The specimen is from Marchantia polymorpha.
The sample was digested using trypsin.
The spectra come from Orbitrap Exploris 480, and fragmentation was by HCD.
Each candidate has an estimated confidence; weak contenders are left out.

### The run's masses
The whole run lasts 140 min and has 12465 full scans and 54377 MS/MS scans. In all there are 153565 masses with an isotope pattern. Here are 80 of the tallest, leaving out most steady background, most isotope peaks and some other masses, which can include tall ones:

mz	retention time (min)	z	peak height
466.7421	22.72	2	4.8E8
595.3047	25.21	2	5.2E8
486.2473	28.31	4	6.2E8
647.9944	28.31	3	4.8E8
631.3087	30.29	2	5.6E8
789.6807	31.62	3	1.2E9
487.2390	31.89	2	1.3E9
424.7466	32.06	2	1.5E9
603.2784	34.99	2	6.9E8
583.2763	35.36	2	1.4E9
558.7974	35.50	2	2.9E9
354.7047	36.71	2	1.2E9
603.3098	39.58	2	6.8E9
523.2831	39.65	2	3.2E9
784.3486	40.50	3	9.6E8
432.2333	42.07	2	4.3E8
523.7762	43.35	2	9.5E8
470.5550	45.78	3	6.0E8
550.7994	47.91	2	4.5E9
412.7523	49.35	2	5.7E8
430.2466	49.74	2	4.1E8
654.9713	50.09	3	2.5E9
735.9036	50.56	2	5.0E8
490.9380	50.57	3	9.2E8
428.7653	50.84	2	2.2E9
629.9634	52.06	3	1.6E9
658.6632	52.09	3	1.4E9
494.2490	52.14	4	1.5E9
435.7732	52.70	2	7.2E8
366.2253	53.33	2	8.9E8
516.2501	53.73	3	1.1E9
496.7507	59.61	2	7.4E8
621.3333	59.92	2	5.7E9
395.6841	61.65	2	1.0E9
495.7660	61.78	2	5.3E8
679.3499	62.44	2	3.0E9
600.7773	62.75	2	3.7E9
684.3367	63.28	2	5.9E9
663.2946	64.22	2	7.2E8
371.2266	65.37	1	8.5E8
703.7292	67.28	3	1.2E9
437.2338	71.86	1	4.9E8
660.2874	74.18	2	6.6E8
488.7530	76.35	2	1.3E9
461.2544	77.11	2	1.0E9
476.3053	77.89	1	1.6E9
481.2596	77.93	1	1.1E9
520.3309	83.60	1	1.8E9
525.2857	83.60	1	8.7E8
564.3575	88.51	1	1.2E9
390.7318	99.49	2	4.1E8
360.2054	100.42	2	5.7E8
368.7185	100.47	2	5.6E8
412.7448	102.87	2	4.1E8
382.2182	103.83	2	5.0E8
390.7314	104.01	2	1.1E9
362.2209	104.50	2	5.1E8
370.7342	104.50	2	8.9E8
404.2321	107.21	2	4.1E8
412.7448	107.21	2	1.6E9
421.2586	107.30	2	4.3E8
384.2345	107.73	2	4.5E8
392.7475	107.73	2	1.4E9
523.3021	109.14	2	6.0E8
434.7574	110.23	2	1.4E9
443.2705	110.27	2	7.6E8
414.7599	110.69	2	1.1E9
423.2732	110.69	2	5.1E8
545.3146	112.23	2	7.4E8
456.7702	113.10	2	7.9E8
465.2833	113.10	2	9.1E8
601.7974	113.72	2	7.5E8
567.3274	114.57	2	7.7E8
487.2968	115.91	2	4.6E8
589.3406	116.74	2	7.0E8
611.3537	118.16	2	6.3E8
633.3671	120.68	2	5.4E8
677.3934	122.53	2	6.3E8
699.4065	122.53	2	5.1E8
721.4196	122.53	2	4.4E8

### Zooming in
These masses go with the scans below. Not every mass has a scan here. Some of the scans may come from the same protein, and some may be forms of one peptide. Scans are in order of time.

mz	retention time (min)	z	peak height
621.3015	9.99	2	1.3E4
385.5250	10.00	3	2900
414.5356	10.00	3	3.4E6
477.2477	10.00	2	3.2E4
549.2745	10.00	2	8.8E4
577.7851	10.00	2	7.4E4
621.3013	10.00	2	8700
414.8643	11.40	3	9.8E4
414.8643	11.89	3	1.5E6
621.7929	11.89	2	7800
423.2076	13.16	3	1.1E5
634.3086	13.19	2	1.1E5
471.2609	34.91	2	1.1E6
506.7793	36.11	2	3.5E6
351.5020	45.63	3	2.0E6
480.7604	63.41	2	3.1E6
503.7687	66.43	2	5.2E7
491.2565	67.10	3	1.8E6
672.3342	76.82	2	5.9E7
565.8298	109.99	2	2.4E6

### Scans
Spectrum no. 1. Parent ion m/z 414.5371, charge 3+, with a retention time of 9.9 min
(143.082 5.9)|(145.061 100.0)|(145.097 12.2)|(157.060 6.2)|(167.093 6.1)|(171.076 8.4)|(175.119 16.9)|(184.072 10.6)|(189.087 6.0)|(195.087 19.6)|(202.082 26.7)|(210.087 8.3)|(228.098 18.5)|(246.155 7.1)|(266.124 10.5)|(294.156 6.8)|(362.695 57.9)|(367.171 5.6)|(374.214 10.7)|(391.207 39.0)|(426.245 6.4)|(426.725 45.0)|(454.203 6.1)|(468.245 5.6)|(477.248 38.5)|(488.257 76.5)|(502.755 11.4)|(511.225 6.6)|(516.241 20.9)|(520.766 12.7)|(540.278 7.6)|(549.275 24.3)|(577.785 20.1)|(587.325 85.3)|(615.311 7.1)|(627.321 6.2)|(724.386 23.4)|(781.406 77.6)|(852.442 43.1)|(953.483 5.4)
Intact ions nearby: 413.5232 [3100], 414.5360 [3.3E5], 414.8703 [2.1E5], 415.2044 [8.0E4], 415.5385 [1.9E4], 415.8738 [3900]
Shortlist: {"SGGSTAGHVNQAR": 0.99}
From: non-specific serine/threonine protein kinase (Mp_4g18390, A0AAF6BB89)
Peaks accounted for:
(143.082 5.9) "?"|(145.061 100.0) "b2"|(145.097 12.2) "?"|(157.060 6.2) "?"|(167.093 6.1) "GH-CO internal"|(171.076 8.4) "ST-H2O internal"|(175.119 16.9) "y1"|(184.072 10.6) "b3-H2O"|(189.087 6.0) "ST internal"|(195.087 19.6) "GH internal"|(202.082 26.7) "b3"|(210.087 8.3) "?"|(228.098 18.5) "?"|(246.155 7.1) "y2"|(266.124 10.5) "AGH internal"|(294.156 6.8) "GHV internal"|(362.695 57.9) "y6²⁺"|(367.171 5.6) "TAGH internal"|(374.214 10.7) "y3"|(391.207 39.0) "y7²⁺"|(426.245 6.4) "?"|(426.725 45.0) "y8²⁺"|(454.203 6.1) "?"|(468.245 5.6) "y9-H2O²⁺"|(477.248 38.5) "y9²⁺"|(488.257 76.5) "y4"|(502.755 11.4) "?"|(511.225 6.6) "?"|(516.241 20.9) "?"|(520.766 12.7) "y10²⁺"|(540.278 7.6) "?"|(549.275 24.3) "y11²⁺"|(577.785 20.1) "y12²⁺"|(587.325 85.3) "y5"|(615.311 7.1) "?"|(627.321 6.2) "?"|(724.386 23.4) "y6"|(781.406 77.6) "y7"|(852.442 43.1) "y8"|(953.483 5.4) "y9"

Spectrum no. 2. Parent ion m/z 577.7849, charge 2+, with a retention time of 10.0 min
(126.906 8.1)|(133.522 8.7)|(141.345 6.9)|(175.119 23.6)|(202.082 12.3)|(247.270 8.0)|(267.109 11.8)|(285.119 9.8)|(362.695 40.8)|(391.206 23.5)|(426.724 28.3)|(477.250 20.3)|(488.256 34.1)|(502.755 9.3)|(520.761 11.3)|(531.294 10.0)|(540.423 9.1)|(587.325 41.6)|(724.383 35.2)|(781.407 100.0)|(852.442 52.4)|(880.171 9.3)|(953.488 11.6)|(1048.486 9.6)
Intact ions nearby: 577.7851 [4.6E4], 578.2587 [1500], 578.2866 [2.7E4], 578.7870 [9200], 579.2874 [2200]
Against scan 1, the neutral mass is about 87.03 Da lighter. The two peak together, so the shorter may have broken off the longer in the ion source. Shared peaks include that scan's y6²⁺, y7, y7²⁺, y8, y8²⁺, y9, y9²⁺ and y10²⁺.
Shortlist: {"GGSTAGHVNQAR": 0.99}
From: non-specific serine/threonine protein kinase (Mp_4g18390, A0AAF6BB89)
Peaks accounted for:
(126.906 8.1) "?"|(133.522 8.7) "?"|(141.345 6.9) "?"|(175.119 23.6) "y1"|(202.082 12.3) "b3"|(247.270 8.0) "?"|(267.109 11.8) "?"|(285.119 9.8) "b4-H2O"|(362.695 40.8) "y6²⁺"|(391.206 23.5) "y7²⁺"|(426.724 28.3) "y8²⁺"|(477.250 20.3) "y9²⁺"|(488.256 34.1) "y4"|(502.755 9.3) "?"|(520.761 11.3) "y10²⁺"|(531.294 10.0) "?"|(540.423 9.1) "?"|(587.325 41.6) "y5"|(724.383 35.2) "y6"|(781.407 100.0) "y7"|(852.442 52.4) "y8"|(880.171 9.3) "?"|(953.488 11.6) "y9"|(1048.486 9.6) "?"

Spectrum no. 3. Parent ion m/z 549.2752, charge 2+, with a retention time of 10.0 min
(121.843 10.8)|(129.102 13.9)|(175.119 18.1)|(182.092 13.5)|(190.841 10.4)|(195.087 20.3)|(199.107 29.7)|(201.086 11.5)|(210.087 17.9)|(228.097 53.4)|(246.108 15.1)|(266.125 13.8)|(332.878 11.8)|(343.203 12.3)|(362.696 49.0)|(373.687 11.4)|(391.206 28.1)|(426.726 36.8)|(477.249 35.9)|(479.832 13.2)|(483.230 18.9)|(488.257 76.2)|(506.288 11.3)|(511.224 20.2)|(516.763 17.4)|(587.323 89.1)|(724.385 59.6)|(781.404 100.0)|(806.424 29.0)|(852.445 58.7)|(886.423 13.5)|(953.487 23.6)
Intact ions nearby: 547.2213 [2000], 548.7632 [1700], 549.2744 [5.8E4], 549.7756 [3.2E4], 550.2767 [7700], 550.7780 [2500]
Relative to scan 2, the neutral mass is about 57.02 Da lighter. The two peak together, so the shorter may have broken off the longer in the ion source. The peaks in common include that scan's y6, y6²⁺, y7, y7²⁺, y8, y8²⁺, y9 and y9²⁺.
Shortlist: {"GSTAGHVNQAR": 0.99}
From: non-specific serine/threonine protein kinase (Mp_4g18390, A0AAF6BB89)
Peaks accounted for:
(121.843 10.8) "?"|(129.102 13.9) "?"|(175.119 18.1) "y1"|(182.092 13.5) "?"|(190.841 10.4) "?"|(195.087 20.3) "GH internal"|(199.107 29.7) "?"|(201.086 11.5) "?"|(210.087 17.9) "?"|(228.097 53.4) "b3-H2O"|(246.108 15.1) "b3"|(266.125 13.8) "AGH internal"|(332.878 11.8) "?"|(343.203 12.3) "?"|(362.696 49.0) "y6²⁺"|(373.687 11.4) "?"|(391.206 28.1) "y7²⁺"|(426.726 36.8) "y8²⁺"|(477.249 35.9) "y9²⁺"|(479.832 13.2) "?"|(483.230 18.9) "a6"|(488.257 76.2) "y4"|(506.288 11.3) "?"|(511.224 20.2) "b6"|(516.763 17.4) "?"|(587.323 89.1) "y5"|(724.385 59.6) "y6"|(781.404 100.0) "y7"|(806.424 29.0) "?"|(852.445 58.7) "y8"|(886.423 13.5) "?"|(953.487 23.6) "y9"

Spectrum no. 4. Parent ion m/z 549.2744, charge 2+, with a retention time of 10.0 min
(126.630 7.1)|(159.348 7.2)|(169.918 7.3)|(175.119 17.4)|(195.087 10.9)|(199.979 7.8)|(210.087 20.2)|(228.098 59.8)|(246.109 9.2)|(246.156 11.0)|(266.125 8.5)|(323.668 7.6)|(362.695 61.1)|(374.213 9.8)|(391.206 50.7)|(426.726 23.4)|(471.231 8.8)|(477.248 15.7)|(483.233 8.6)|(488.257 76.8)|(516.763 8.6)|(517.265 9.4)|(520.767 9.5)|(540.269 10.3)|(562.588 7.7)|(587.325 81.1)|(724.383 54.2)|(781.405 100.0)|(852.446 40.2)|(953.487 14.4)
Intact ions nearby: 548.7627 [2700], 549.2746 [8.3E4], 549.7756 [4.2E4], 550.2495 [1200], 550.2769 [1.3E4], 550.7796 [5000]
Same precursor as scan 3 and at about the same time. The peaks in common include scan 3's y6, y6²⁺, y7, y7²⁺, y8, y8²⁺, y9 and y9²⁺.
Shortlist: {"GSTAGHVNQAR": 0.99}
From: non-specific serine/threonine protein kinase (Mp_4g18390, A0AAF6BB89)
Peaks accounted for:
(126.630 7.1) "?"|(159.348 7.2) "?"|(169.918 7.3) "?"|(175.119 17.4) "y1"|(195.087 10.9) "GH internal"|(199.979 7.8) "?"|(210.087 20.2) "?"|(228.098 59.8) "b3-H2O"|(246.109 9.2) "b3"|(246.156 11.0) "y2"|(266.125 8.5) "AGH internal"|(323.668 7.6) "?"|(362.695 61.1) "y6²⁺"|(374.213 9.8) "y3"|(391.206 50.7) "y7²⁺"|(426.726 23.4) "y8²⁺"|(471.231 8.8) "y4-NH3"|(477.248 15.7) "y9²⁺"|(483.233 8.6) "?"|(488.257 76.8) "y4"|(516.763 8.6) "?"|(517.265 9.4) "?"|(520.767 9.5) "y10²⁺"|(540.269 10.3) "prec-H2O²⁺"|(562.588 7.7) "?"|(587.325 81.1) "y5"|(724.383 54.2) "y6"|(781.405 100.0) "y7"|(852.446 40.2) "y8"|(953.487 14.4) "y9"

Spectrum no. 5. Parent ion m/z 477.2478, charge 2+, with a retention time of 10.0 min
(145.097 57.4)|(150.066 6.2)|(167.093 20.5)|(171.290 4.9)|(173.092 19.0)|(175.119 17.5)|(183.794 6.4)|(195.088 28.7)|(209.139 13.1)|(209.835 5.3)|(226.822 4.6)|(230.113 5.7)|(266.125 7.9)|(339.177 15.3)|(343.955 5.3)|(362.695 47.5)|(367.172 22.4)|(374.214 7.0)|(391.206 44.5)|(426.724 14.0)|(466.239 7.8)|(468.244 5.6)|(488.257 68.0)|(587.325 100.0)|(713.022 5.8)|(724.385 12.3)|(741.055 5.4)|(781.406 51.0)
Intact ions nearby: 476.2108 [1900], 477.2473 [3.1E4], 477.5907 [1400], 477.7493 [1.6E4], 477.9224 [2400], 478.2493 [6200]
Compared with scan 4, this peptide measures about 144.05 Da lighter. The two peak together, so the shorter may have broken off the longer in the ion source. Recurring here: that scan's y3, y4, y5, y6, y6²⁺, y7, y7²⁺ and y8²⁺.
Shortlist: {"TAGHVNQAR": 0.99}
From: non-specific serine/threonine protein kinase (Mp_4g18390, A0AAF6BB89)
Peaks accounted for:
(145.097 57.4) "a2"|(150.066 6.2) "?"|(167.093 20.5) "GH-CO internal"|(171.290 4.9) "?"|(173.092 19.0) "b2"|(175.119 17.5) "y1"|(183.794 6.4) "?"|(195.088 28.7) "GH internal"|(209.139 13.1) "?"|(209.835 5.3) "?"|(226.822 4.6) "?"|(230.113 5.7) "b3"|(266.125 7.9) "AGH internal"|(339.177 15.3) "a4"|(343.955 5.3) "?"|(362.695 47.5) "y6²⁺"|(367.172 22.4) "b4"|(374.214 7.0) "y3"|(391.206 44.5) "y7²⁺"|(426.724 14.0) "y8²⁺"|(466.239 7.8) "b5"|(468.244 5.6) "prec-H2O²⁺"|(488.257 68.0) "y4"|(587.325 100.0) "y5"|(713.022 5.8) "?"|(724.385 12.3) "y6"|(741.055 5.4) "?"|(781.406 51.0) "y7"

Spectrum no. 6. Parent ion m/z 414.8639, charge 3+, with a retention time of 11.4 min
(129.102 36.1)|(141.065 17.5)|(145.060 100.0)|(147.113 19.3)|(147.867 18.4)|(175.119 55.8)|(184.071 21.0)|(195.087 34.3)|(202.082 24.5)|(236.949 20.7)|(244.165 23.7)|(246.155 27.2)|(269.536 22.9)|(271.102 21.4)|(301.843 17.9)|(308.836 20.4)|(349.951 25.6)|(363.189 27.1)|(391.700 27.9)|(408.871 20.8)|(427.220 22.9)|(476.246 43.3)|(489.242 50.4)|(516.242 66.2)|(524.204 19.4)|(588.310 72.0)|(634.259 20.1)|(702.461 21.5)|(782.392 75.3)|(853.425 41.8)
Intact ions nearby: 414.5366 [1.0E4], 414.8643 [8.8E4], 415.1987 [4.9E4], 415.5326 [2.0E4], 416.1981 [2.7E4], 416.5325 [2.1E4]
Compared with scan 1, this peptide measures about 0.98 Da heavier. Recurring here: that scan's b2, b3, y1 and y2. Moved by the same mass, divided by the ion's charge: that scan's y4 to 489.242, y5 to 588.310, y6²⁺ to 363.189, y7 to 782.392, y7²⁺ to 391.700.
Shortlist: {"SGGSTAGHVN(+0.98)QAR": 0.55, "SGGSTAGHVNQ(+0.98)AR": 0.45}
The fragments leave the site open.
From: non-specific serine/threonine protein kinase (Mp_4g18390, A0AAF6BB89)
Peaks accounted for (best match):
(129.102 36.1) "?"|(141.065 17.5) "?"|(145.060 100.0) "b2"|(147.113 19.3) "?"|(147.867 18.4) "?"|(175.119 55.8) "y1"|(184.071 21.0) "b3-H2O"|(195.087 34.3) "GH internal"|(202.082 24.5) "b3"|(236.949 20.7) "?"|(244.165 23.7) "?"|(246.155 27.2) "y2"|(269.536 22.9) "?"|(271.102 21.4) "b4-H2O"|(301.843 17.9) "?"|(308.836 20.4) "?"|(349.951 25.6) "?"|(363.189 27.1) "y6²⁺"|(391.700 27.9) "y7²⁺"|(408.871 20.8) "?"|(427.220 22.9) "y8²⁺"|(476.246 43.3) "?"|(489.242 50.4) "y4"|(516.242 66.2) "?"|(524.204 19.4) "?"|(588.310 72.0) "y5"|(634.259 20.1) "?"|(702.461 21.5) "?"|(782.392 75.3) "y7"|(853.425 41.8) "y8"

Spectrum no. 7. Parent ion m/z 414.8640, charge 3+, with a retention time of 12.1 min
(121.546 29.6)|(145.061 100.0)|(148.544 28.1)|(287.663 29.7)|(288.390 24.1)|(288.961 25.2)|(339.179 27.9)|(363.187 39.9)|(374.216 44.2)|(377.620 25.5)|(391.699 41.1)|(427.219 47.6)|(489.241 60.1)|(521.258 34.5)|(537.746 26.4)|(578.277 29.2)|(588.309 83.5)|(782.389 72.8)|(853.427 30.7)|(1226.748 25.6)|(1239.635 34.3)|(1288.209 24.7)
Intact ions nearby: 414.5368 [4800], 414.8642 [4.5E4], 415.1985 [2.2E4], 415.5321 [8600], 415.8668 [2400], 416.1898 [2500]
Relative to scan 1, the neutral mass is about 0.98 Da heavier. The peaks in common include that scan's b2 and y3. Moved by the same mass, divided by the ion's charge: that scan's y4 to 489.241, y5 to 588.309, y6²⁺ to 363.187, y7 to 782.389, y7²⁺ to 391.699.
Shortlist: {"SGGSTAGHVN(+0.98)QAR": 0.98}
From: non-specific serine/threonine protein kinase (Mp_4g18390, A0AAF6BB89)
Peaks accounted for:
(121.546 29.6) "?"|(145.061 100.0) "b2"|(148.544 28.1) "?"|(287.663 29.7) "?"|(288.390 24.1) "?"|(288.961 25.2) "?"|(339.179 27.9) "?"|(363.187 39.9) "y6²⁺"|(374.216 44.2) "y3"|(377.620 25.5) "?"|(391.699 41.1) "y7²⁺"|(427.219 47.6) "y8²⁺"|(489.241 60.1) "y4"|(521.258 34.5) "y10²⁺"|(537.746 26.4) "?"|(578.277 29.2) "y12²⁺"|(588.309 83.5) "y5"|(782.389 72.8) "y7"|(853.427 30.7) "y8"|(1226.748 25.6) "?"|(1239.635 34.3) "?"|(1288.209 24.7) "?"

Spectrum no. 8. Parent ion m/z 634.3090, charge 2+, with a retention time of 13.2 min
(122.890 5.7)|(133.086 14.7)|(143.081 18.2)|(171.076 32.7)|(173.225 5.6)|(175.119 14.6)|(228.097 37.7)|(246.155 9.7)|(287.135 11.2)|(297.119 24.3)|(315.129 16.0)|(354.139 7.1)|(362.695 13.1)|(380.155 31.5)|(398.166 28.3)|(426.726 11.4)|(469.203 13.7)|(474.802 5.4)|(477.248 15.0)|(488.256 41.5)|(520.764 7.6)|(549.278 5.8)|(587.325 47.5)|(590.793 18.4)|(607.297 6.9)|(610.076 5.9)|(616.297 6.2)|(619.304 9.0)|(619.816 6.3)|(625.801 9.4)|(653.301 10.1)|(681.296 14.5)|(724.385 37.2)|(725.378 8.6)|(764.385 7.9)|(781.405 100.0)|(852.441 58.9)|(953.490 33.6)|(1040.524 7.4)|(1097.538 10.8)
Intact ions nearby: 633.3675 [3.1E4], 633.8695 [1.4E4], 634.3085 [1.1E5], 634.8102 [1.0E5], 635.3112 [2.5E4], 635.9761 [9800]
Relative to scan 1, the neutral mass is about 26.01 Da heavier. Shared peaks include that scan's y6²⁺, y7, y8, y8²⁺, y9, y9²⁺, y10²⁺ and y11²⁺. Moved by the same mass: that scan's b2 to 171.076, b3 to 228.097.
Shortlist: {"(+26.02)-SGGSTAGHVNQAR": 0.85}
From: non-specific serine/threonine protein kinase (Mp_4g18390, A0AAF6BB89)
Peaks accounted for:
(122.890 5.7) "?"|(133.086 14.7) "?"|(143.081 18.2) "a2"|(171.076 32.7) "b2"|(173.225 5.6) "?"|(175.119 14.6) "y1"|(228.097 37.7) "b3"|(246.155 9.7) "y2"|(287.135 11.2) "a4"|(297.119 24.3) "b4-H2O"|(315.129 16.0) "b4"|(354.139 7.1) "?"|(362.695 13.1) "y6²⁺"|(380.155 31.5) "?"|(398.166 28.3) "b5-H2O"|(426.726 11.4) "y8²⁺"|(469.203 13.7) "b6-H2O"|(474.802 5.4) "?"|(477.248 15.0) "y9²⁺"|(488.256 41.5) "y4"|(520.764 7.6) "y10²⁺"|(549.278 5.8) "y11²⁺"|(587.325 47.5) "y5"|(590.793 18.4) "?"|(607.297 6.9) "?"|(610.076 5.9) "?"|(616.297 6.2) "?"|(619.304 9.0) "?"|(619.816 6.3) "?"|(625.801 9.4) "prec-NH3²⁺"|(653.301 10.1) "a8"|(681.296 14.5) "b8"|(724.385 37.2) "y6"|(725.378 8.6) "?"|(764.385 7.9) "y7-NH3"|(781.405 100.0) "y7"|(852.441 58.9) "y8"|(953.490 33.6) "y9"|(1040.524 7.4) "y10"|(1097.538 10.8) "y11"

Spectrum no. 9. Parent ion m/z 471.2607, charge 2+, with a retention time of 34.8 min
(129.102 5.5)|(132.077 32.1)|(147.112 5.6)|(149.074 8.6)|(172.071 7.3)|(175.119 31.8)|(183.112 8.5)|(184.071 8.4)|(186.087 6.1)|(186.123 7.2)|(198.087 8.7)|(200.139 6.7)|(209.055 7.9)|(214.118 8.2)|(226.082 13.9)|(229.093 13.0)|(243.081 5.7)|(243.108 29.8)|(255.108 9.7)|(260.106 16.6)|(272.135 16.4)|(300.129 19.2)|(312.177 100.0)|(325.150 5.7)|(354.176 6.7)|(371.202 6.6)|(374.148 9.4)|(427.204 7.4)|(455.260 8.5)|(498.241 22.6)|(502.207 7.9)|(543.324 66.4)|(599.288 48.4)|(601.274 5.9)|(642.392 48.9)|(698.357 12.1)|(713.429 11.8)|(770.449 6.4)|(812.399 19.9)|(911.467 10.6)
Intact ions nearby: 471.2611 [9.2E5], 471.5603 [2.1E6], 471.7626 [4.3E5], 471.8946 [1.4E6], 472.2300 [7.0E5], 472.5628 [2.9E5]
Shortlist: {"GGGGAVAPSIR": 0.99}
From: non-specific serine/threonine protein kinase (Mp_4g18390, A0AAF6BB89)
Peaks accounted for:
(129.102 5.5) "?"|(132.077 32.1) "?"|(147.112 5.6) "?"|(149.074 8.6) "?"|(172.071 7.3) "b3"|(175.119 31.8) "y1"|(183.112 8.5) "?"|(184.071 8.4) "?"|(186.087 6.1) "GGA internal"|(186.123 7.2) "?"|(198.087 8.7) "?"|(200.139 6.7) "?"|(209.055 7.9) "?"|(214.118 8.2) "?"|(226.082 13.9) "?"|(229.093 13.0) "b4"|(243.081 5.7) "?"|(243.108 29.8) "GGGA internal"|(255.108 9.7) "?"|(260.106 16.6) "?"|(272.135 16.4) "a5"|(300.129 19.2) "b5"|(312.177 100.0) "?"|(325.150 5.7) "?"|(354.176 6.7) "?"|(371.202 6.6) "?"|(374.148 9.4) "?"|(427.204 7.4) "?"|(455.260 8.5) "y4-NH3"|(498.241 22.6) "?"|(502.207 7.9) "?"|(543.324 66.4) "y5"|(599.288 48.4) "?"|(601.274 5.9) "?"|(642.392 48.9) "y6"|(698.357 12.1) "?"|(713.429 11.8) "y7"|(770.449 6.4) "y8"|(812.399 19.9) "?"|(911.467 10.6) "?"

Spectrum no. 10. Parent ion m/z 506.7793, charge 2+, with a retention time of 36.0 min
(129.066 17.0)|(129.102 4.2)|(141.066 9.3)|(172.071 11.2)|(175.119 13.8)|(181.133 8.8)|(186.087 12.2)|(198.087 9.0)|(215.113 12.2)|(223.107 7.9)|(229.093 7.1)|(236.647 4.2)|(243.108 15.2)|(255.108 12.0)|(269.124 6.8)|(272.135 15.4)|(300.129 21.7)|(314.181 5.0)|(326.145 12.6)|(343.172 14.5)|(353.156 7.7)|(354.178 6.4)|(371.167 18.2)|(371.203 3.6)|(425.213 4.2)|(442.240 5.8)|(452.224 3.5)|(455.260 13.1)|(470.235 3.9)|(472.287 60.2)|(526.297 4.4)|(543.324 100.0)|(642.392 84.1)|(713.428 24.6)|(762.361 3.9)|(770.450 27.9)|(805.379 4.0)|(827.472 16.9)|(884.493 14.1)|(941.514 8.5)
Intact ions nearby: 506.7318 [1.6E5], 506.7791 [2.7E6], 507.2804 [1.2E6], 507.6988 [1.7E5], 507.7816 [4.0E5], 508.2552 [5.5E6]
Compared with scan 9, the neutral mass is about 71.04 Da heavier. Shared peaks include scan 9's y1, y5, y6, y7 and y8. Moved by the same mass: that scan's b3 to 243.108 (b4 here), b4 to 300.129 (b5 here), b5 to 371.167 (b6 here).
Shortlist: {"AGGGGAVAPSIR": 0.99}
From: non-specific serine/threonine protein kinase (Mp_4g18390, A0AAF6BB89)
Peaks accounted for:
(129.066 17.0) "b2"|(129.102 4.2) "?"|(141.066 9.3) "?"|(172.071 11.2) "GGG internal"|(175.119 13.8) "y1"|(181.133 8.8) "?"|(186.087 12.2) "b3"|(198.087 9.0) "?"|(215.113 12.2) "a4"|(223.107 7.9) "?"|(229.093 7.1) "GGGG internal"|(236.647 4.2) "?"|(243.108 15.2) "b4"|(255.108 12.0) "?"|(269.124 6.8) "?"|(272.135 15.4) "a5"|(300.129 21.7) "b5"|(314.181 5.0) "?"|(326.145 12.6) "?"|(343.172 14.5) "a6"|(353.156 7.7) "b6-H2O"|(354.178 6.4) "?"|(371.167 18.2) "b6"|(371.203 3.6) "?"|(425.213 4.2) "?"|(442.240 5.8) "a7"|(452.224 3.5) "b7-H2O"|(455.260 13.1) "y4-NH3"|(470.235 3.9) "b7"|(472.287 60.2) "y4"|(526.297 4.4) "y5-NH3"|(543.324 100.0) "y5"|(642.392 84.1) "y6"|(713.428 24.6) "y7"|(762.361 3.9) "?"|(770.450 27.9) "y8"|(805.379 4.0) "?"|(827.472 16.9) "y9"|(884.493 14.1) "y10"|(941.514 8.5) "y11"

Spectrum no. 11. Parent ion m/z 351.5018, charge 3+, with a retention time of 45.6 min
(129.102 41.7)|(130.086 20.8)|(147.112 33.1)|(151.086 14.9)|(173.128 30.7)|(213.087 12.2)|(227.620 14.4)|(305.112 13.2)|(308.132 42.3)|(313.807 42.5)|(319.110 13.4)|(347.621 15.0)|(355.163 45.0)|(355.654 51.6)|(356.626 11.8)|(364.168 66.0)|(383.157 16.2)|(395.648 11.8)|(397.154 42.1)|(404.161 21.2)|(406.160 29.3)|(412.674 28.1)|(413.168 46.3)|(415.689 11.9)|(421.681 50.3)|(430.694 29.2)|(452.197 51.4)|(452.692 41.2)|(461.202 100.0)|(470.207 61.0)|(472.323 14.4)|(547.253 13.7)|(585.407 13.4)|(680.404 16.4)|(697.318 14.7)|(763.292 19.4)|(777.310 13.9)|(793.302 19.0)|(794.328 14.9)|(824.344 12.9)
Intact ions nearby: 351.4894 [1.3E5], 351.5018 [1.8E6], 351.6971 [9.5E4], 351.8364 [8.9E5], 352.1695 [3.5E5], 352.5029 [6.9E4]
Shortlist: {"LPDGSEVAVK with a calcium ion in place of two protons (+37.947 Da) (unlocalised)": 0.40}
From: non-specific serine/threonine protein kinase (Mp_4g18390, A0AAF6BB89), if the peptide is right
Peaks accounted for:
(129.102 41.7) "y1-H2O"|(130.086 20.8) "y1-NH3"|(147.112 33.1) "y1"|(151.086 14.9) "?"|(173.128 30.7) "?"|(213.087 12.2) "PD internal"|(227.620 14.4) "?"|(305.112 13.2) "?"|(308.132 42.3) "?"|(313.807 42.5) "y9³⁺"|(319.110 13.4) "?"|(347.621 15.0) "?"|(355.163 45.0) "y7-H2O²⁺"|(355.654 51.6) "y7-NH3²⁺"|(356.626 11.8) "?"|(364.168 66.0) "y7²⁺"|(383.157 16.2) "?"|(395.648 11.8) "?"|(397.154 42.1) "?"|(404.161 21.2) "?"|(406.160 29.3) "?"|(412.674 28.1) "y8-H2O²⁺"|(413.168 46.3) "y8-NH3²⁺"|(415.689 11.9) "?"|(421.681 50.3) "y8²⁺"|(430.694 29.2) "?"|(452.197 51.4) "?"|(452.692 41.2) "?"|(461.202 100.0) "y9-H2O²⁺"|(470.207 61.0) "y9²⁺"|(472.323 14.4) "?"|(547.253 13.7) "?"|(585.407 13.4) "?"|(680.404 16.4) "?"|(697.318 14.7) "?"|(763.292 19.4) "?"|(777.310 13.9) "?"|(793.302 19.0) "?"|(794.328 14.9) "?"|(824.344 12.9) "y8-H2O"

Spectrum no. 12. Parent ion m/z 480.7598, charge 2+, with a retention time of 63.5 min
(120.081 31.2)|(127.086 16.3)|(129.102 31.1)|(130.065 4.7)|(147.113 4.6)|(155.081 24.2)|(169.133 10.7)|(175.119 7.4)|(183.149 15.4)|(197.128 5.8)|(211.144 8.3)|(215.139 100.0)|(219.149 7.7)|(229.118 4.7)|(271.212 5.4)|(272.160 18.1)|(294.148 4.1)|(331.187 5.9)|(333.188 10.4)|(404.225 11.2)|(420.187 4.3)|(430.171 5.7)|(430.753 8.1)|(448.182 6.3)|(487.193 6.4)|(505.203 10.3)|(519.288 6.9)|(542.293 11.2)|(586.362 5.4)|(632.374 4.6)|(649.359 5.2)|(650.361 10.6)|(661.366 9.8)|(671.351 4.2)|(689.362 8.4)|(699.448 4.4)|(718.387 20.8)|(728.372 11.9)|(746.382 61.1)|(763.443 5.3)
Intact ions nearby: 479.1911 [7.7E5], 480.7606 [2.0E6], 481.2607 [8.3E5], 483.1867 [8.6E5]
Shortlist: {"KIGEGGFGPV": 0.75}
From: non-specific serine/threonine protein kinase (Mp_4g18390, A0AAF6BB89), if the peptide is right
Peaks accounted for:
(120.081 31.2) "F immonium"|(127.086 16.3) "GP-CO internal"|(129.102 31.1) "?"|(130.065 4.7) "?"|(147.113 4.6) "?"|(155.081 24.2) "GP internal"|(169.133 10.7) "?"|(175.119 7.4) "?"|(183.149 15.4) "?"|(197.128 5.8) "y2-H2O"|(211.144 8.3) "?"|(215.139 100.0) "y2"|(219.149 7.7) "?"|(229.118 4.7) "?"|(271.212 5.4) "a3"|(272.160 18.1) "y3"|(294.148 4.1) "?"|(331.187 5.9) "?"|(333.188 10.4) "?"|(404.225 11.2) "?"|(420.187 4.3) "?"|(430.171 5.7) "?"|(430.753 8.1) "?"|(448.182 6.3) "?"|(487.193 6.4) "?"|(505.203 10.3) "?"|(519.288 6.9) "?"|(542.293 11.2) "b6"|(586.362 5.4) "?"|(632.374 4.6) "?"|(649.359 5.2) "?"|(650.361 10.6) "?"|(661.366 9.8) "a7"|(671.351 4.2) "b7-H2O"|(689.362 8.4) "b7"|(699.448 4.4) "?"|(718.387 20.8) "a8"|(728.372 11.9) "b8-H2O"|(746.382 61.1) "b8"|(763.443 5.3) "?"

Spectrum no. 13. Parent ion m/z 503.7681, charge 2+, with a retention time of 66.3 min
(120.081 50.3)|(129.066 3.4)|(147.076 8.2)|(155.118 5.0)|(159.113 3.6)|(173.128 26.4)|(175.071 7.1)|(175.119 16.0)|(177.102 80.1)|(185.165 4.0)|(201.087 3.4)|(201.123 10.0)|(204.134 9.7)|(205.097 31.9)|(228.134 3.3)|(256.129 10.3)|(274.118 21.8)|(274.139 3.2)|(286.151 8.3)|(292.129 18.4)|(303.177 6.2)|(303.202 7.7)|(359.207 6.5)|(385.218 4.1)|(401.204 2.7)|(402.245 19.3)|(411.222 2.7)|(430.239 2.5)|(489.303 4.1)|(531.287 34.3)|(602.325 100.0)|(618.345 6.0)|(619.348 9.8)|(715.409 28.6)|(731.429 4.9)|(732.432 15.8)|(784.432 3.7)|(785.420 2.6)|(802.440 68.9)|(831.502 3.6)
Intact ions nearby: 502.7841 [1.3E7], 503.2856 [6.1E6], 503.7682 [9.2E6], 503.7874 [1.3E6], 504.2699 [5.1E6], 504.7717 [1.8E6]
Shortlist: {"GFSLAEVQR": 0.99}
From: non-specific serine/threonine protein kinase (Mp_4g18390, A0AAF6BB89)
Peaks accounted for:
(120.081 50.3) "F immonium"|(129.066 3.4) "?"|(147.076 8.2) "?"|(155.118 5.0) "?"|(159.113 3.6) "?"|(173.128 26.4) "SL-CO internal"|(175.071 7.1) "?"|(175.119 16.0) "y1"|(177.102 80.1) "a2"|(185.165 4.0) "?"|(201.087 3.4) "AE internal"|(201.123 10.0) "SL internal"|(204.134 9.7) "?"|(205.097 31.9) "b2"|(228.134 3.3) "VQ internal"|(256.129 10.3) "?"|(274.118 21.8) "b3-H2O"|(274.139 3.2) "?"|(286.151 8.3) "y2-NH3"|(292.129 18.4) "b3"|(303.177 6.2) "y2"|(303.202 7.7) "?"|(359.207 6.5) "?"|(385.218 4.1) "y3-NH3"|(401.204 2.7) "SLAE internal"|(402.245 19.3) "y3"|(411.222 2.7) "?"|(430.239 2.5) "?"|(489.303 4.1) "?"|(531.287 34.3) "y4"|(602.325 100.0) "y5"|(618.345 6.0) "?"|(619.348 9.8) "?"|(715.409 28.6) "y6"|(731.429 4.9) "?"|(732.432 15.8) "?"|(784.432 3.7) "y7-H2O"|(785.420 2.6) "y7-NH3"|(802.440 68.9) "y7"|(831.502 3.6) "?"
Likely interfering peptide: SSVLESVVGK, 2+, precursor 502.78. Ions: b2 175.071, y2 204.134, b3 274.139, y3 303.202, y5 489.303, y6 618.345, y7 731.429

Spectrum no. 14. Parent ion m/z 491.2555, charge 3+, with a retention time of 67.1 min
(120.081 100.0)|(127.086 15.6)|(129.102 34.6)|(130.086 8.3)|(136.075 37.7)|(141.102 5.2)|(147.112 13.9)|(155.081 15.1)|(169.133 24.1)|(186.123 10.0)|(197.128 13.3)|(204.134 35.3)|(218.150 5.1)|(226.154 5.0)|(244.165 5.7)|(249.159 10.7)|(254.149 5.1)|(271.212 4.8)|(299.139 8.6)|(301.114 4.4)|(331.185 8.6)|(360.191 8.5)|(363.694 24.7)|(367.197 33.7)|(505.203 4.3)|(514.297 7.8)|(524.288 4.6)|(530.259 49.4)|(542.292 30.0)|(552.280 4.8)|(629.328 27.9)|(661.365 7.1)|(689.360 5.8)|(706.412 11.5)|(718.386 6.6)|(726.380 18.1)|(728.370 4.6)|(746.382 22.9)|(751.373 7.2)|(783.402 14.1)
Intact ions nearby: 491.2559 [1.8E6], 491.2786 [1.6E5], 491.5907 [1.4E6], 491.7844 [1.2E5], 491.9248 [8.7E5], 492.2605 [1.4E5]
Shortlist: {"KIGEGGFGPVYYGK": 0.99}
From: non-specific serine/threonine protein kinase (Mp_4g18390, A0AAF6BB89)
Peaks accounted for:
(120.081 100.0) "F immonium"|(127.086 15.6) "GP-CO internal"|(129.102 34.6) "y1-H2O"|(130.086 8.3) "y1-NH3"|(136.075 37.7) "Y immonium"|(141.102 5.2) "b3-H2O²⁺"|(147.112 13.9) "y1"|(155.081 15.1) "GP internal"|(169.133 24.1) "PV-CO internal"|(186.123 10.0) "y2-H2O"|(197.128 13.3) "PV internal"|(204.134 35.3) "y2"|(218.150 5.1) "?"|(226.154 5.0) "?"|(244.165 5.7) "?"|(249.159 10.7) "?"|(254.149 5.1) "GPV internal"|(271.212 4.8) "a3"|(299.139 8.6) "?"|(301.114 4.4) "GEGG internal"|(331.185 8.6) "?"|(360.191 8.5) "PVY internal"|(363.694 24.7) "y6²⁺"|(367.197 33.7) "y3"|(505.203 4.3) "?"|(514.297 7.8) "a6"|(524.288 4.6) "?"|(530.259 49.4) "y4"|(542.292 30.0) "b6"|(552.280 4.8) "?"|(629.328 27.9) "y5"|(661.365 7.1) "a7"|(689.360 5.8) "b7"|(706.412 11.5) "?"|(718.386 6.6) "a8"|(726.380 18.1) "y6"|(728.370 4.6) "b8-H2O"|(746.382 22.9) "b8"|(751.373 7.2) "?"|(783.402 14.1) "y7"

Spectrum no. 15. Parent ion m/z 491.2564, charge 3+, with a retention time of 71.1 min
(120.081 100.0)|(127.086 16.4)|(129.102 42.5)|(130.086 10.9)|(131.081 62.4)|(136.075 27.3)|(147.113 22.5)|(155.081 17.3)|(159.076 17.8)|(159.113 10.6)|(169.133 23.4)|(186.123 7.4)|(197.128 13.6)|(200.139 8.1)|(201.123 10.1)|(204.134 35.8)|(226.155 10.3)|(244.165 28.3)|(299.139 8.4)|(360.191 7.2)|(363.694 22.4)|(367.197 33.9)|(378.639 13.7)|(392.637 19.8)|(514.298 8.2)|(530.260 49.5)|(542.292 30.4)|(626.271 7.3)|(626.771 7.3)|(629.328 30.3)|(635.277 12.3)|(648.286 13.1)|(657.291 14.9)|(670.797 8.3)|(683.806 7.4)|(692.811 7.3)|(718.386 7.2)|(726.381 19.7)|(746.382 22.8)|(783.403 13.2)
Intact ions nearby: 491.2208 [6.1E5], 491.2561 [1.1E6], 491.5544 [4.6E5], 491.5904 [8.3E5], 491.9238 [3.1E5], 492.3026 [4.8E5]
The same precursor as scan 14, but 4 min later. The peaks in common include scan 14's y1, y2, y3, y4, y5, y6, y6²⁺ and y7.
Shortlist: {"KIGEGGFGPVYYGK": 0.99}
From: non-specific serine/threonine protein kinase (Mp_4g18390, A0AAF6BB89)
Peaks accounted for:
(120.081 100.0) "F immonium"|(127.086 16.4) "GP-CO internal"|(129.102 42.5) "y1-H2O"|(130.086 10.9) "y1-NH3"|(131.081 62.4) "?"|(136.075 27.3) "Y immonium"|(147.113 22.5) "y1"|(155.081 17.3) "GP internal"|(159.076 17.8) "?"|(159.113 10.6) "?"|(169.133 23.4) "PV-CO internal"|(186.123 7.4) "y2-H2O"|(197.128 13.6) "PV internal"|(200.139 8.1) "?"|(201.123 10.1) "?"|(204.134 35.8) "y2"|(226.155 10.3) "?"|(244.165 28.3) "?"|(299.139 8.4) "?"|(360.191 7.2) "PVY internal"|(363.694 22.4) "y6²⁺"|(367.197 33.9) "y3"|(378.639 13.7) "?"|(392.637 19.8) "?"|(514.298 8.2) "a6"|(530.260 49.5) "y4"|(542.292 30.4) "b6"|(626.271 7.3) "?"|(626.771 7.3) "?"|(629.328 30.3) "y5"|(635.277 12.3) "?"|(648.286 13.1) "?"|(657.291 14.9) "?"|(670.797 8.3) "?"|(683.806 7.4) "?"|(692.811 7.3) "?"|(718.386 7.2) "a8"|(726.381 19.7) "y6"|(746.382 22.8) "b8"|(783.403 13.2) "y7"

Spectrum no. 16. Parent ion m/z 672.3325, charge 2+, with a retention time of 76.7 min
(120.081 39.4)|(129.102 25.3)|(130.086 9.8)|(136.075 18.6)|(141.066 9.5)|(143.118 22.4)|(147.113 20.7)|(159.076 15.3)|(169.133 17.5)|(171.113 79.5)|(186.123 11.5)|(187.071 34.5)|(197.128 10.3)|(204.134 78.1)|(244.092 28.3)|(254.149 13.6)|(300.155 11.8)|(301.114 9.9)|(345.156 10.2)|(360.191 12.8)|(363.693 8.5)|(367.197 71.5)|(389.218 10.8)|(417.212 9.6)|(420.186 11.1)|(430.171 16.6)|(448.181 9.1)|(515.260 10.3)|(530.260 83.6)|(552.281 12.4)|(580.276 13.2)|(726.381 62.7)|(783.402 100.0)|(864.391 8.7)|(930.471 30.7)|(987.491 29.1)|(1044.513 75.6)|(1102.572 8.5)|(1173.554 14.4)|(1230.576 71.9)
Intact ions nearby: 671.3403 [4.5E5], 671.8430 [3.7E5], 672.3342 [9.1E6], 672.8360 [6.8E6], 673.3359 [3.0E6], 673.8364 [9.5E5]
Against scan 14, the neutral mass is about 128.09 Da lighter. Shared peaks include that scan's y1, y2, y3, y4, y6, y6²⁺ and y7.
Shortlist: {"IGEGGFGPVYYGK": 0.99}
From: non-specific serine/threonine protein kinase (Mp_4g18390, A0AAF6BB89)
Peaks accounted for:
(120.081 39.4) "F immonium"|(129.102 25.3) "y1-H2O"|(130.086 9.8) "y1-NH3"|(136.075 18.6) "Y immonium"|(141.066 9.5) "?"|(143.118 22.4) "a2"|(147.113 20.7) "y1"|(159.076 15.3) "GE-CO internal"|(169.133 17.5) "PV-CO internal"|(171.113 79.5) "b2"|(186.123 11.5) "y2-H2O"|(187.071 34.5) "GE internal"|(197.128 10.3) "PV internal"|(204.134 78.1) "y2"|(244.092 28.3) "GEG internal"|(254.149 13.6) "GPV internal"|(300.155 11.8) "b3"|(301.114 9.9) "GEGG internal"|(345.156 10.2) "?"|(360.191 12.8) "PVY internal"|(363.693 8.5) "y6²⁺"|(367.197 71.5) "y3"|(389.218 10.8) "?"|(417.212 9.6) "GPVY internal"|(420.186 11.1) "?"|(430.171 16.6) "?"|(448.181 9.1) "?"|(515.260 10.3) "?"|(530.260 83.6) "y4"|(552.281 12.4) "?"|(580.276 13.2) "PVYYG internal"|(726.381 62.7) "y6"|(783.402 100.0) "y7"|(864.391 8.7) "?"|(930.471 30.7) "y8"|(987.491 29.1) "y9"|(1044.513 75.6) "y10"|(1102.572 8.5) "?"|(1173.554 14.4) "y11"|(1230.576 71.9) "y12"

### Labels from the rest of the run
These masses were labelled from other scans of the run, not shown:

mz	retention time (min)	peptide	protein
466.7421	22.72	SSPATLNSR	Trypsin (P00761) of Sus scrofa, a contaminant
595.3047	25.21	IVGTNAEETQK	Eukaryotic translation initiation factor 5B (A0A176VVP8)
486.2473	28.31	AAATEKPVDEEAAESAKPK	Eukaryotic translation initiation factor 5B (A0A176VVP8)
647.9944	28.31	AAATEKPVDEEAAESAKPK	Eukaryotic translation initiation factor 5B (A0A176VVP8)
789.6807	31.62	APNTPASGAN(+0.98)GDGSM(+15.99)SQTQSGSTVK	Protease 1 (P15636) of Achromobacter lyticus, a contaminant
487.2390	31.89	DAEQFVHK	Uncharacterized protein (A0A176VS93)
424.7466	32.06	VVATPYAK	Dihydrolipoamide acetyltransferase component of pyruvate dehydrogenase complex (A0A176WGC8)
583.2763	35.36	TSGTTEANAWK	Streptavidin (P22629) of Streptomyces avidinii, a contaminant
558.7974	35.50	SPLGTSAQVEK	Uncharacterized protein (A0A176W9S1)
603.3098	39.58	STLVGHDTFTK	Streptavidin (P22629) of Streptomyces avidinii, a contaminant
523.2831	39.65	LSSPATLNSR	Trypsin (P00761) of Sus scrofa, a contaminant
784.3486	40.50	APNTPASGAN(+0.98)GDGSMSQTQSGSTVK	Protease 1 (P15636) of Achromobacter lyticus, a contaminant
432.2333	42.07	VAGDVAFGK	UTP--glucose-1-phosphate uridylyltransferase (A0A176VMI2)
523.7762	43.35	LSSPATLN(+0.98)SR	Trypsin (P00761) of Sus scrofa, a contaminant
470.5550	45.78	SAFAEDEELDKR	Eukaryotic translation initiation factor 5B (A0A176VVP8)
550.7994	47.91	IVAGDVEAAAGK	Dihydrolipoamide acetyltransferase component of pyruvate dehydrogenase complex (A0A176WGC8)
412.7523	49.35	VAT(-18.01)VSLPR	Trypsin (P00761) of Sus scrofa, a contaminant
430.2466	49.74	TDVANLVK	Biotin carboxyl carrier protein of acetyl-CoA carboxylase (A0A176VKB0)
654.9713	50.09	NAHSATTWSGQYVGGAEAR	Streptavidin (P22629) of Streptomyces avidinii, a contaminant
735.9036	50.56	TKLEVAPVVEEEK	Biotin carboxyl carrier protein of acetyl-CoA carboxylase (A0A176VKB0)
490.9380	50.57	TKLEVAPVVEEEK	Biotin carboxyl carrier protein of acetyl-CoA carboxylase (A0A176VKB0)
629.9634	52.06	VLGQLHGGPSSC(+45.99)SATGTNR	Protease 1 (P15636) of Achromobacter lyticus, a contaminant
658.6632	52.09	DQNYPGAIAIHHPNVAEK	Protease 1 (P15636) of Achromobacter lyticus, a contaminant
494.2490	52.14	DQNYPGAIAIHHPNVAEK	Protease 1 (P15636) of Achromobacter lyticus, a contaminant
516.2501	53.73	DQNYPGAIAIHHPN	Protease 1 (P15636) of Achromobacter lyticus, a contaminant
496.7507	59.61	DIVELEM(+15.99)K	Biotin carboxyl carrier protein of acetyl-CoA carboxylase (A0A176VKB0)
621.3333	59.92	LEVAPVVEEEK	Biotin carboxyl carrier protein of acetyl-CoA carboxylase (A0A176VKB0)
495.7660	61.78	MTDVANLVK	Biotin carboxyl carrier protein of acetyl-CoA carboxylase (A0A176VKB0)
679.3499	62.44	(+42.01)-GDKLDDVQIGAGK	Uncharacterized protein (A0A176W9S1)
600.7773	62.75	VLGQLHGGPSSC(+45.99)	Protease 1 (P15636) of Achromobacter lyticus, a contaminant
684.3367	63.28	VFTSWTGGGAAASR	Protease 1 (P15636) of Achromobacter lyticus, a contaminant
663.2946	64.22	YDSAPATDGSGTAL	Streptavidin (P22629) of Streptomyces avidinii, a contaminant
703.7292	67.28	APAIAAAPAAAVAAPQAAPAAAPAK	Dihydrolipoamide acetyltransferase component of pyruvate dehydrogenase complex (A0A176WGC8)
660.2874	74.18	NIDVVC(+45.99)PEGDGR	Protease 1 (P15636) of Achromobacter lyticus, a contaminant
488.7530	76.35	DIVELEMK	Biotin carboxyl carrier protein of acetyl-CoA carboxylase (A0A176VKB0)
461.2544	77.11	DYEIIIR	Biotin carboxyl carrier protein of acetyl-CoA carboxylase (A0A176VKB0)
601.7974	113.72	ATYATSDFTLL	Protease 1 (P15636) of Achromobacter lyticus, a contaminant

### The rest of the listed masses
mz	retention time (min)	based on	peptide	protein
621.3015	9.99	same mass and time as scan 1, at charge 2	SGGSTAGHVNQAR	non-specific serine/threonine protein kinase (A0AAF6BB89)
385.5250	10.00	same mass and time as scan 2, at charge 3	GGSTAGHVNQAR	non-specific serine/threonine protein kinase (A0AAF6BB89)
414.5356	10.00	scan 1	SGGSTAGHVNQAR	non-specific serine/threonine protein kinase (A0AAF6BB89)
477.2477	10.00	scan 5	TAGHVNQAR	non-specific serine/threonine protein kinase (A0AAF6BB89)
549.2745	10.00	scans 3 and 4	GSTAGHVNQAR	non-specific serine/threonine protein kinase (A0AAF6BB89)
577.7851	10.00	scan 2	GGSTAGHVNQAR	non-specific serine/threonine protein kinase (A0AAF6BB89)
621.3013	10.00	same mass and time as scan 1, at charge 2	SGGSTAGHVNQAR	non-specific serine/threonine protein kinase (A0AAF6BB89)
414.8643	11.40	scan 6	SGGSTAGHVN(+0.98)QAR (site uncertain)	non-specific serine/threonine protein kinase (A0AAF6BB89)
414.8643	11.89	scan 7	SGGSTAGHVN(+0.98)QAR	non-specific serine/threonine protein kinase (A0AAF6BB89)
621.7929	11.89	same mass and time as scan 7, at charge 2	SGGSTAGHVN(+0.98)QAR	non-specific serine/threonine protein kinase (A0AAF6BB89)
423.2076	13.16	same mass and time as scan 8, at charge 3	(+26.02)-SGGSTAGHVNQAR	non-specific serine/threonine protein kinase (A0AAF6BB89)
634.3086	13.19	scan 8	(+26.02)-SGGSTAGHVNQAR	non-specific serine/threonine protein kinase (A0AAF6BB89)
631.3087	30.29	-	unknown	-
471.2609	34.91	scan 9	GGGGAVAPSIR	non-specific serine/threonine protein kinase (A0AAF6BB89)
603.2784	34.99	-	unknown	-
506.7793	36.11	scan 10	AGGGGAVAPSIR	non-specific serine/threonine protein kinase (A0AAF6BB89)
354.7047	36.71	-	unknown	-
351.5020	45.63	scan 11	LPDGSEVAVK plus a calcium ion in place of two protons (+37.947 Da), site not determined (only a guess)	non-specific serine/threonine protein kinase (A0AAF6BB89), if the peptide is right
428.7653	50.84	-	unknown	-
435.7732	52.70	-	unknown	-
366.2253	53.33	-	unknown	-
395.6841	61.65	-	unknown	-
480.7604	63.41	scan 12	KIGEGGFGPV (uncertain)	non-specific serine/threonine protein kinase (A0AAF6BB89), if the peptide is right
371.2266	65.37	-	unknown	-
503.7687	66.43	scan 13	GFSLAEVQR	non-specific serine/threonine protein kinase (A0AAF6BB89)
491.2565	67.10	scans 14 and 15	KIGEGGFGPVYYGK	non-specific serine/threonine protein kinase (A0AAF6BB89)
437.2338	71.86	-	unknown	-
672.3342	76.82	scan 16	IGEGGFGPVYYGK	non-specific serine/threonine protein kinase (A0AAF6BB89)
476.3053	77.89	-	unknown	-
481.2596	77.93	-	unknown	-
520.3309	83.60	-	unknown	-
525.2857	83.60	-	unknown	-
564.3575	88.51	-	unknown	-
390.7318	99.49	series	likely a PEG-type polymer or detergent, in a series with steps of C2H4O	-
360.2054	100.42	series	likely a PEG-type polymer or detergent, in a series with steps of C2H4O	-
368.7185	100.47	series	likely a PEG-type polymer or detergent, in a series with steps of C2H4O	-
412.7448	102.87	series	likely a PEG-type polymer or detergent, in a series with steps of C2H4O	-
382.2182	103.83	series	likely a PEG-type polymer or detergent, in a series with steps of C2H4O	-
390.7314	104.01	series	likely a PEG-type polymer or detergent, in a series with steps of C2H4O	-
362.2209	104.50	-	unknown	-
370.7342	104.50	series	likely a PEG-type polymer or detergent, in a series with steps of C2H4O	-
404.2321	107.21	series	likely a PEG-type polymer or detergent, in a series with steps of C2H4O	-
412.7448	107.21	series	likely a PEG-type polymer or detergent, in a series with steps of C2H4O	-
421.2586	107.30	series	likely a PEG-type polymer or detergent, in a series with steps of C2H4O	-
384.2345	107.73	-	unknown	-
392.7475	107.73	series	likely a PEG-type polymer or detergent, in a series with steps of C2H4O	-
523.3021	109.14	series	likely a PEG-type polymer or detergent, in a series with steps of C2H4O	-
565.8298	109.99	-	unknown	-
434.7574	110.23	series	likely a PEG-type polymer or detergent, in a series with steps of C2H4O	-
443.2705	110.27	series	likely a PEG-type polymer or detergent, in a series with steps of C2H4O	-
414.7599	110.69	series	likely a PEG-type polymer or detergent, in a series with steps of C2H4O	-
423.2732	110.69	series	likely a PEG-type polymer or detergent, in a series with steps of C2H4O	-
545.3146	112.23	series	likely a PEG-type polymer or detergent, in a series with steps of C2H4O	-
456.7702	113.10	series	likely a PEG-type polymer or detergent, in a series with steps of C2H4O	-
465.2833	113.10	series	likely a PEG-type polymer or detergent, in a series with steps of C2H4O	-
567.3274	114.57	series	likely a PEG-type polymer or detergent, in a series with steps of C2H4O	-
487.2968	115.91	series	likely a PEG-type polymer or detergent, in a series with steps of C2H4O	-
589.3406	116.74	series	likely a PEG-type polymer or detergent, in a series with steps of C2H4O	-
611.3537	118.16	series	likely a PEG-type polymer or detergent, in a series with steps of C2H4O	-
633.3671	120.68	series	likely a PEG-type polymer or detergent, in a series with steps of C2H4O	-
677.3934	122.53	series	likely a PEG-type polymer or detergent, in a series with steps of C2H4O	-
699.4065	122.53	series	likely a PEG-type polymer or detergent, in a series with steps of C2H4O	-
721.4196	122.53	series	likely a PEG-type polymer or detergent, in a series with steps of C2H4O	-

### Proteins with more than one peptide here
- Scans 1, 2, 3, 4, 5, 6, 7, 8, 9, 10, 13, 14, 15 and 16: 9 peptides of non-specific serine/threonine protein kinase (Mp_4g18390, A0AAF6BB89). These scans cover residues 589-622 and 630-643 of its 983 residues. Scans 11 and 12 may belong here too.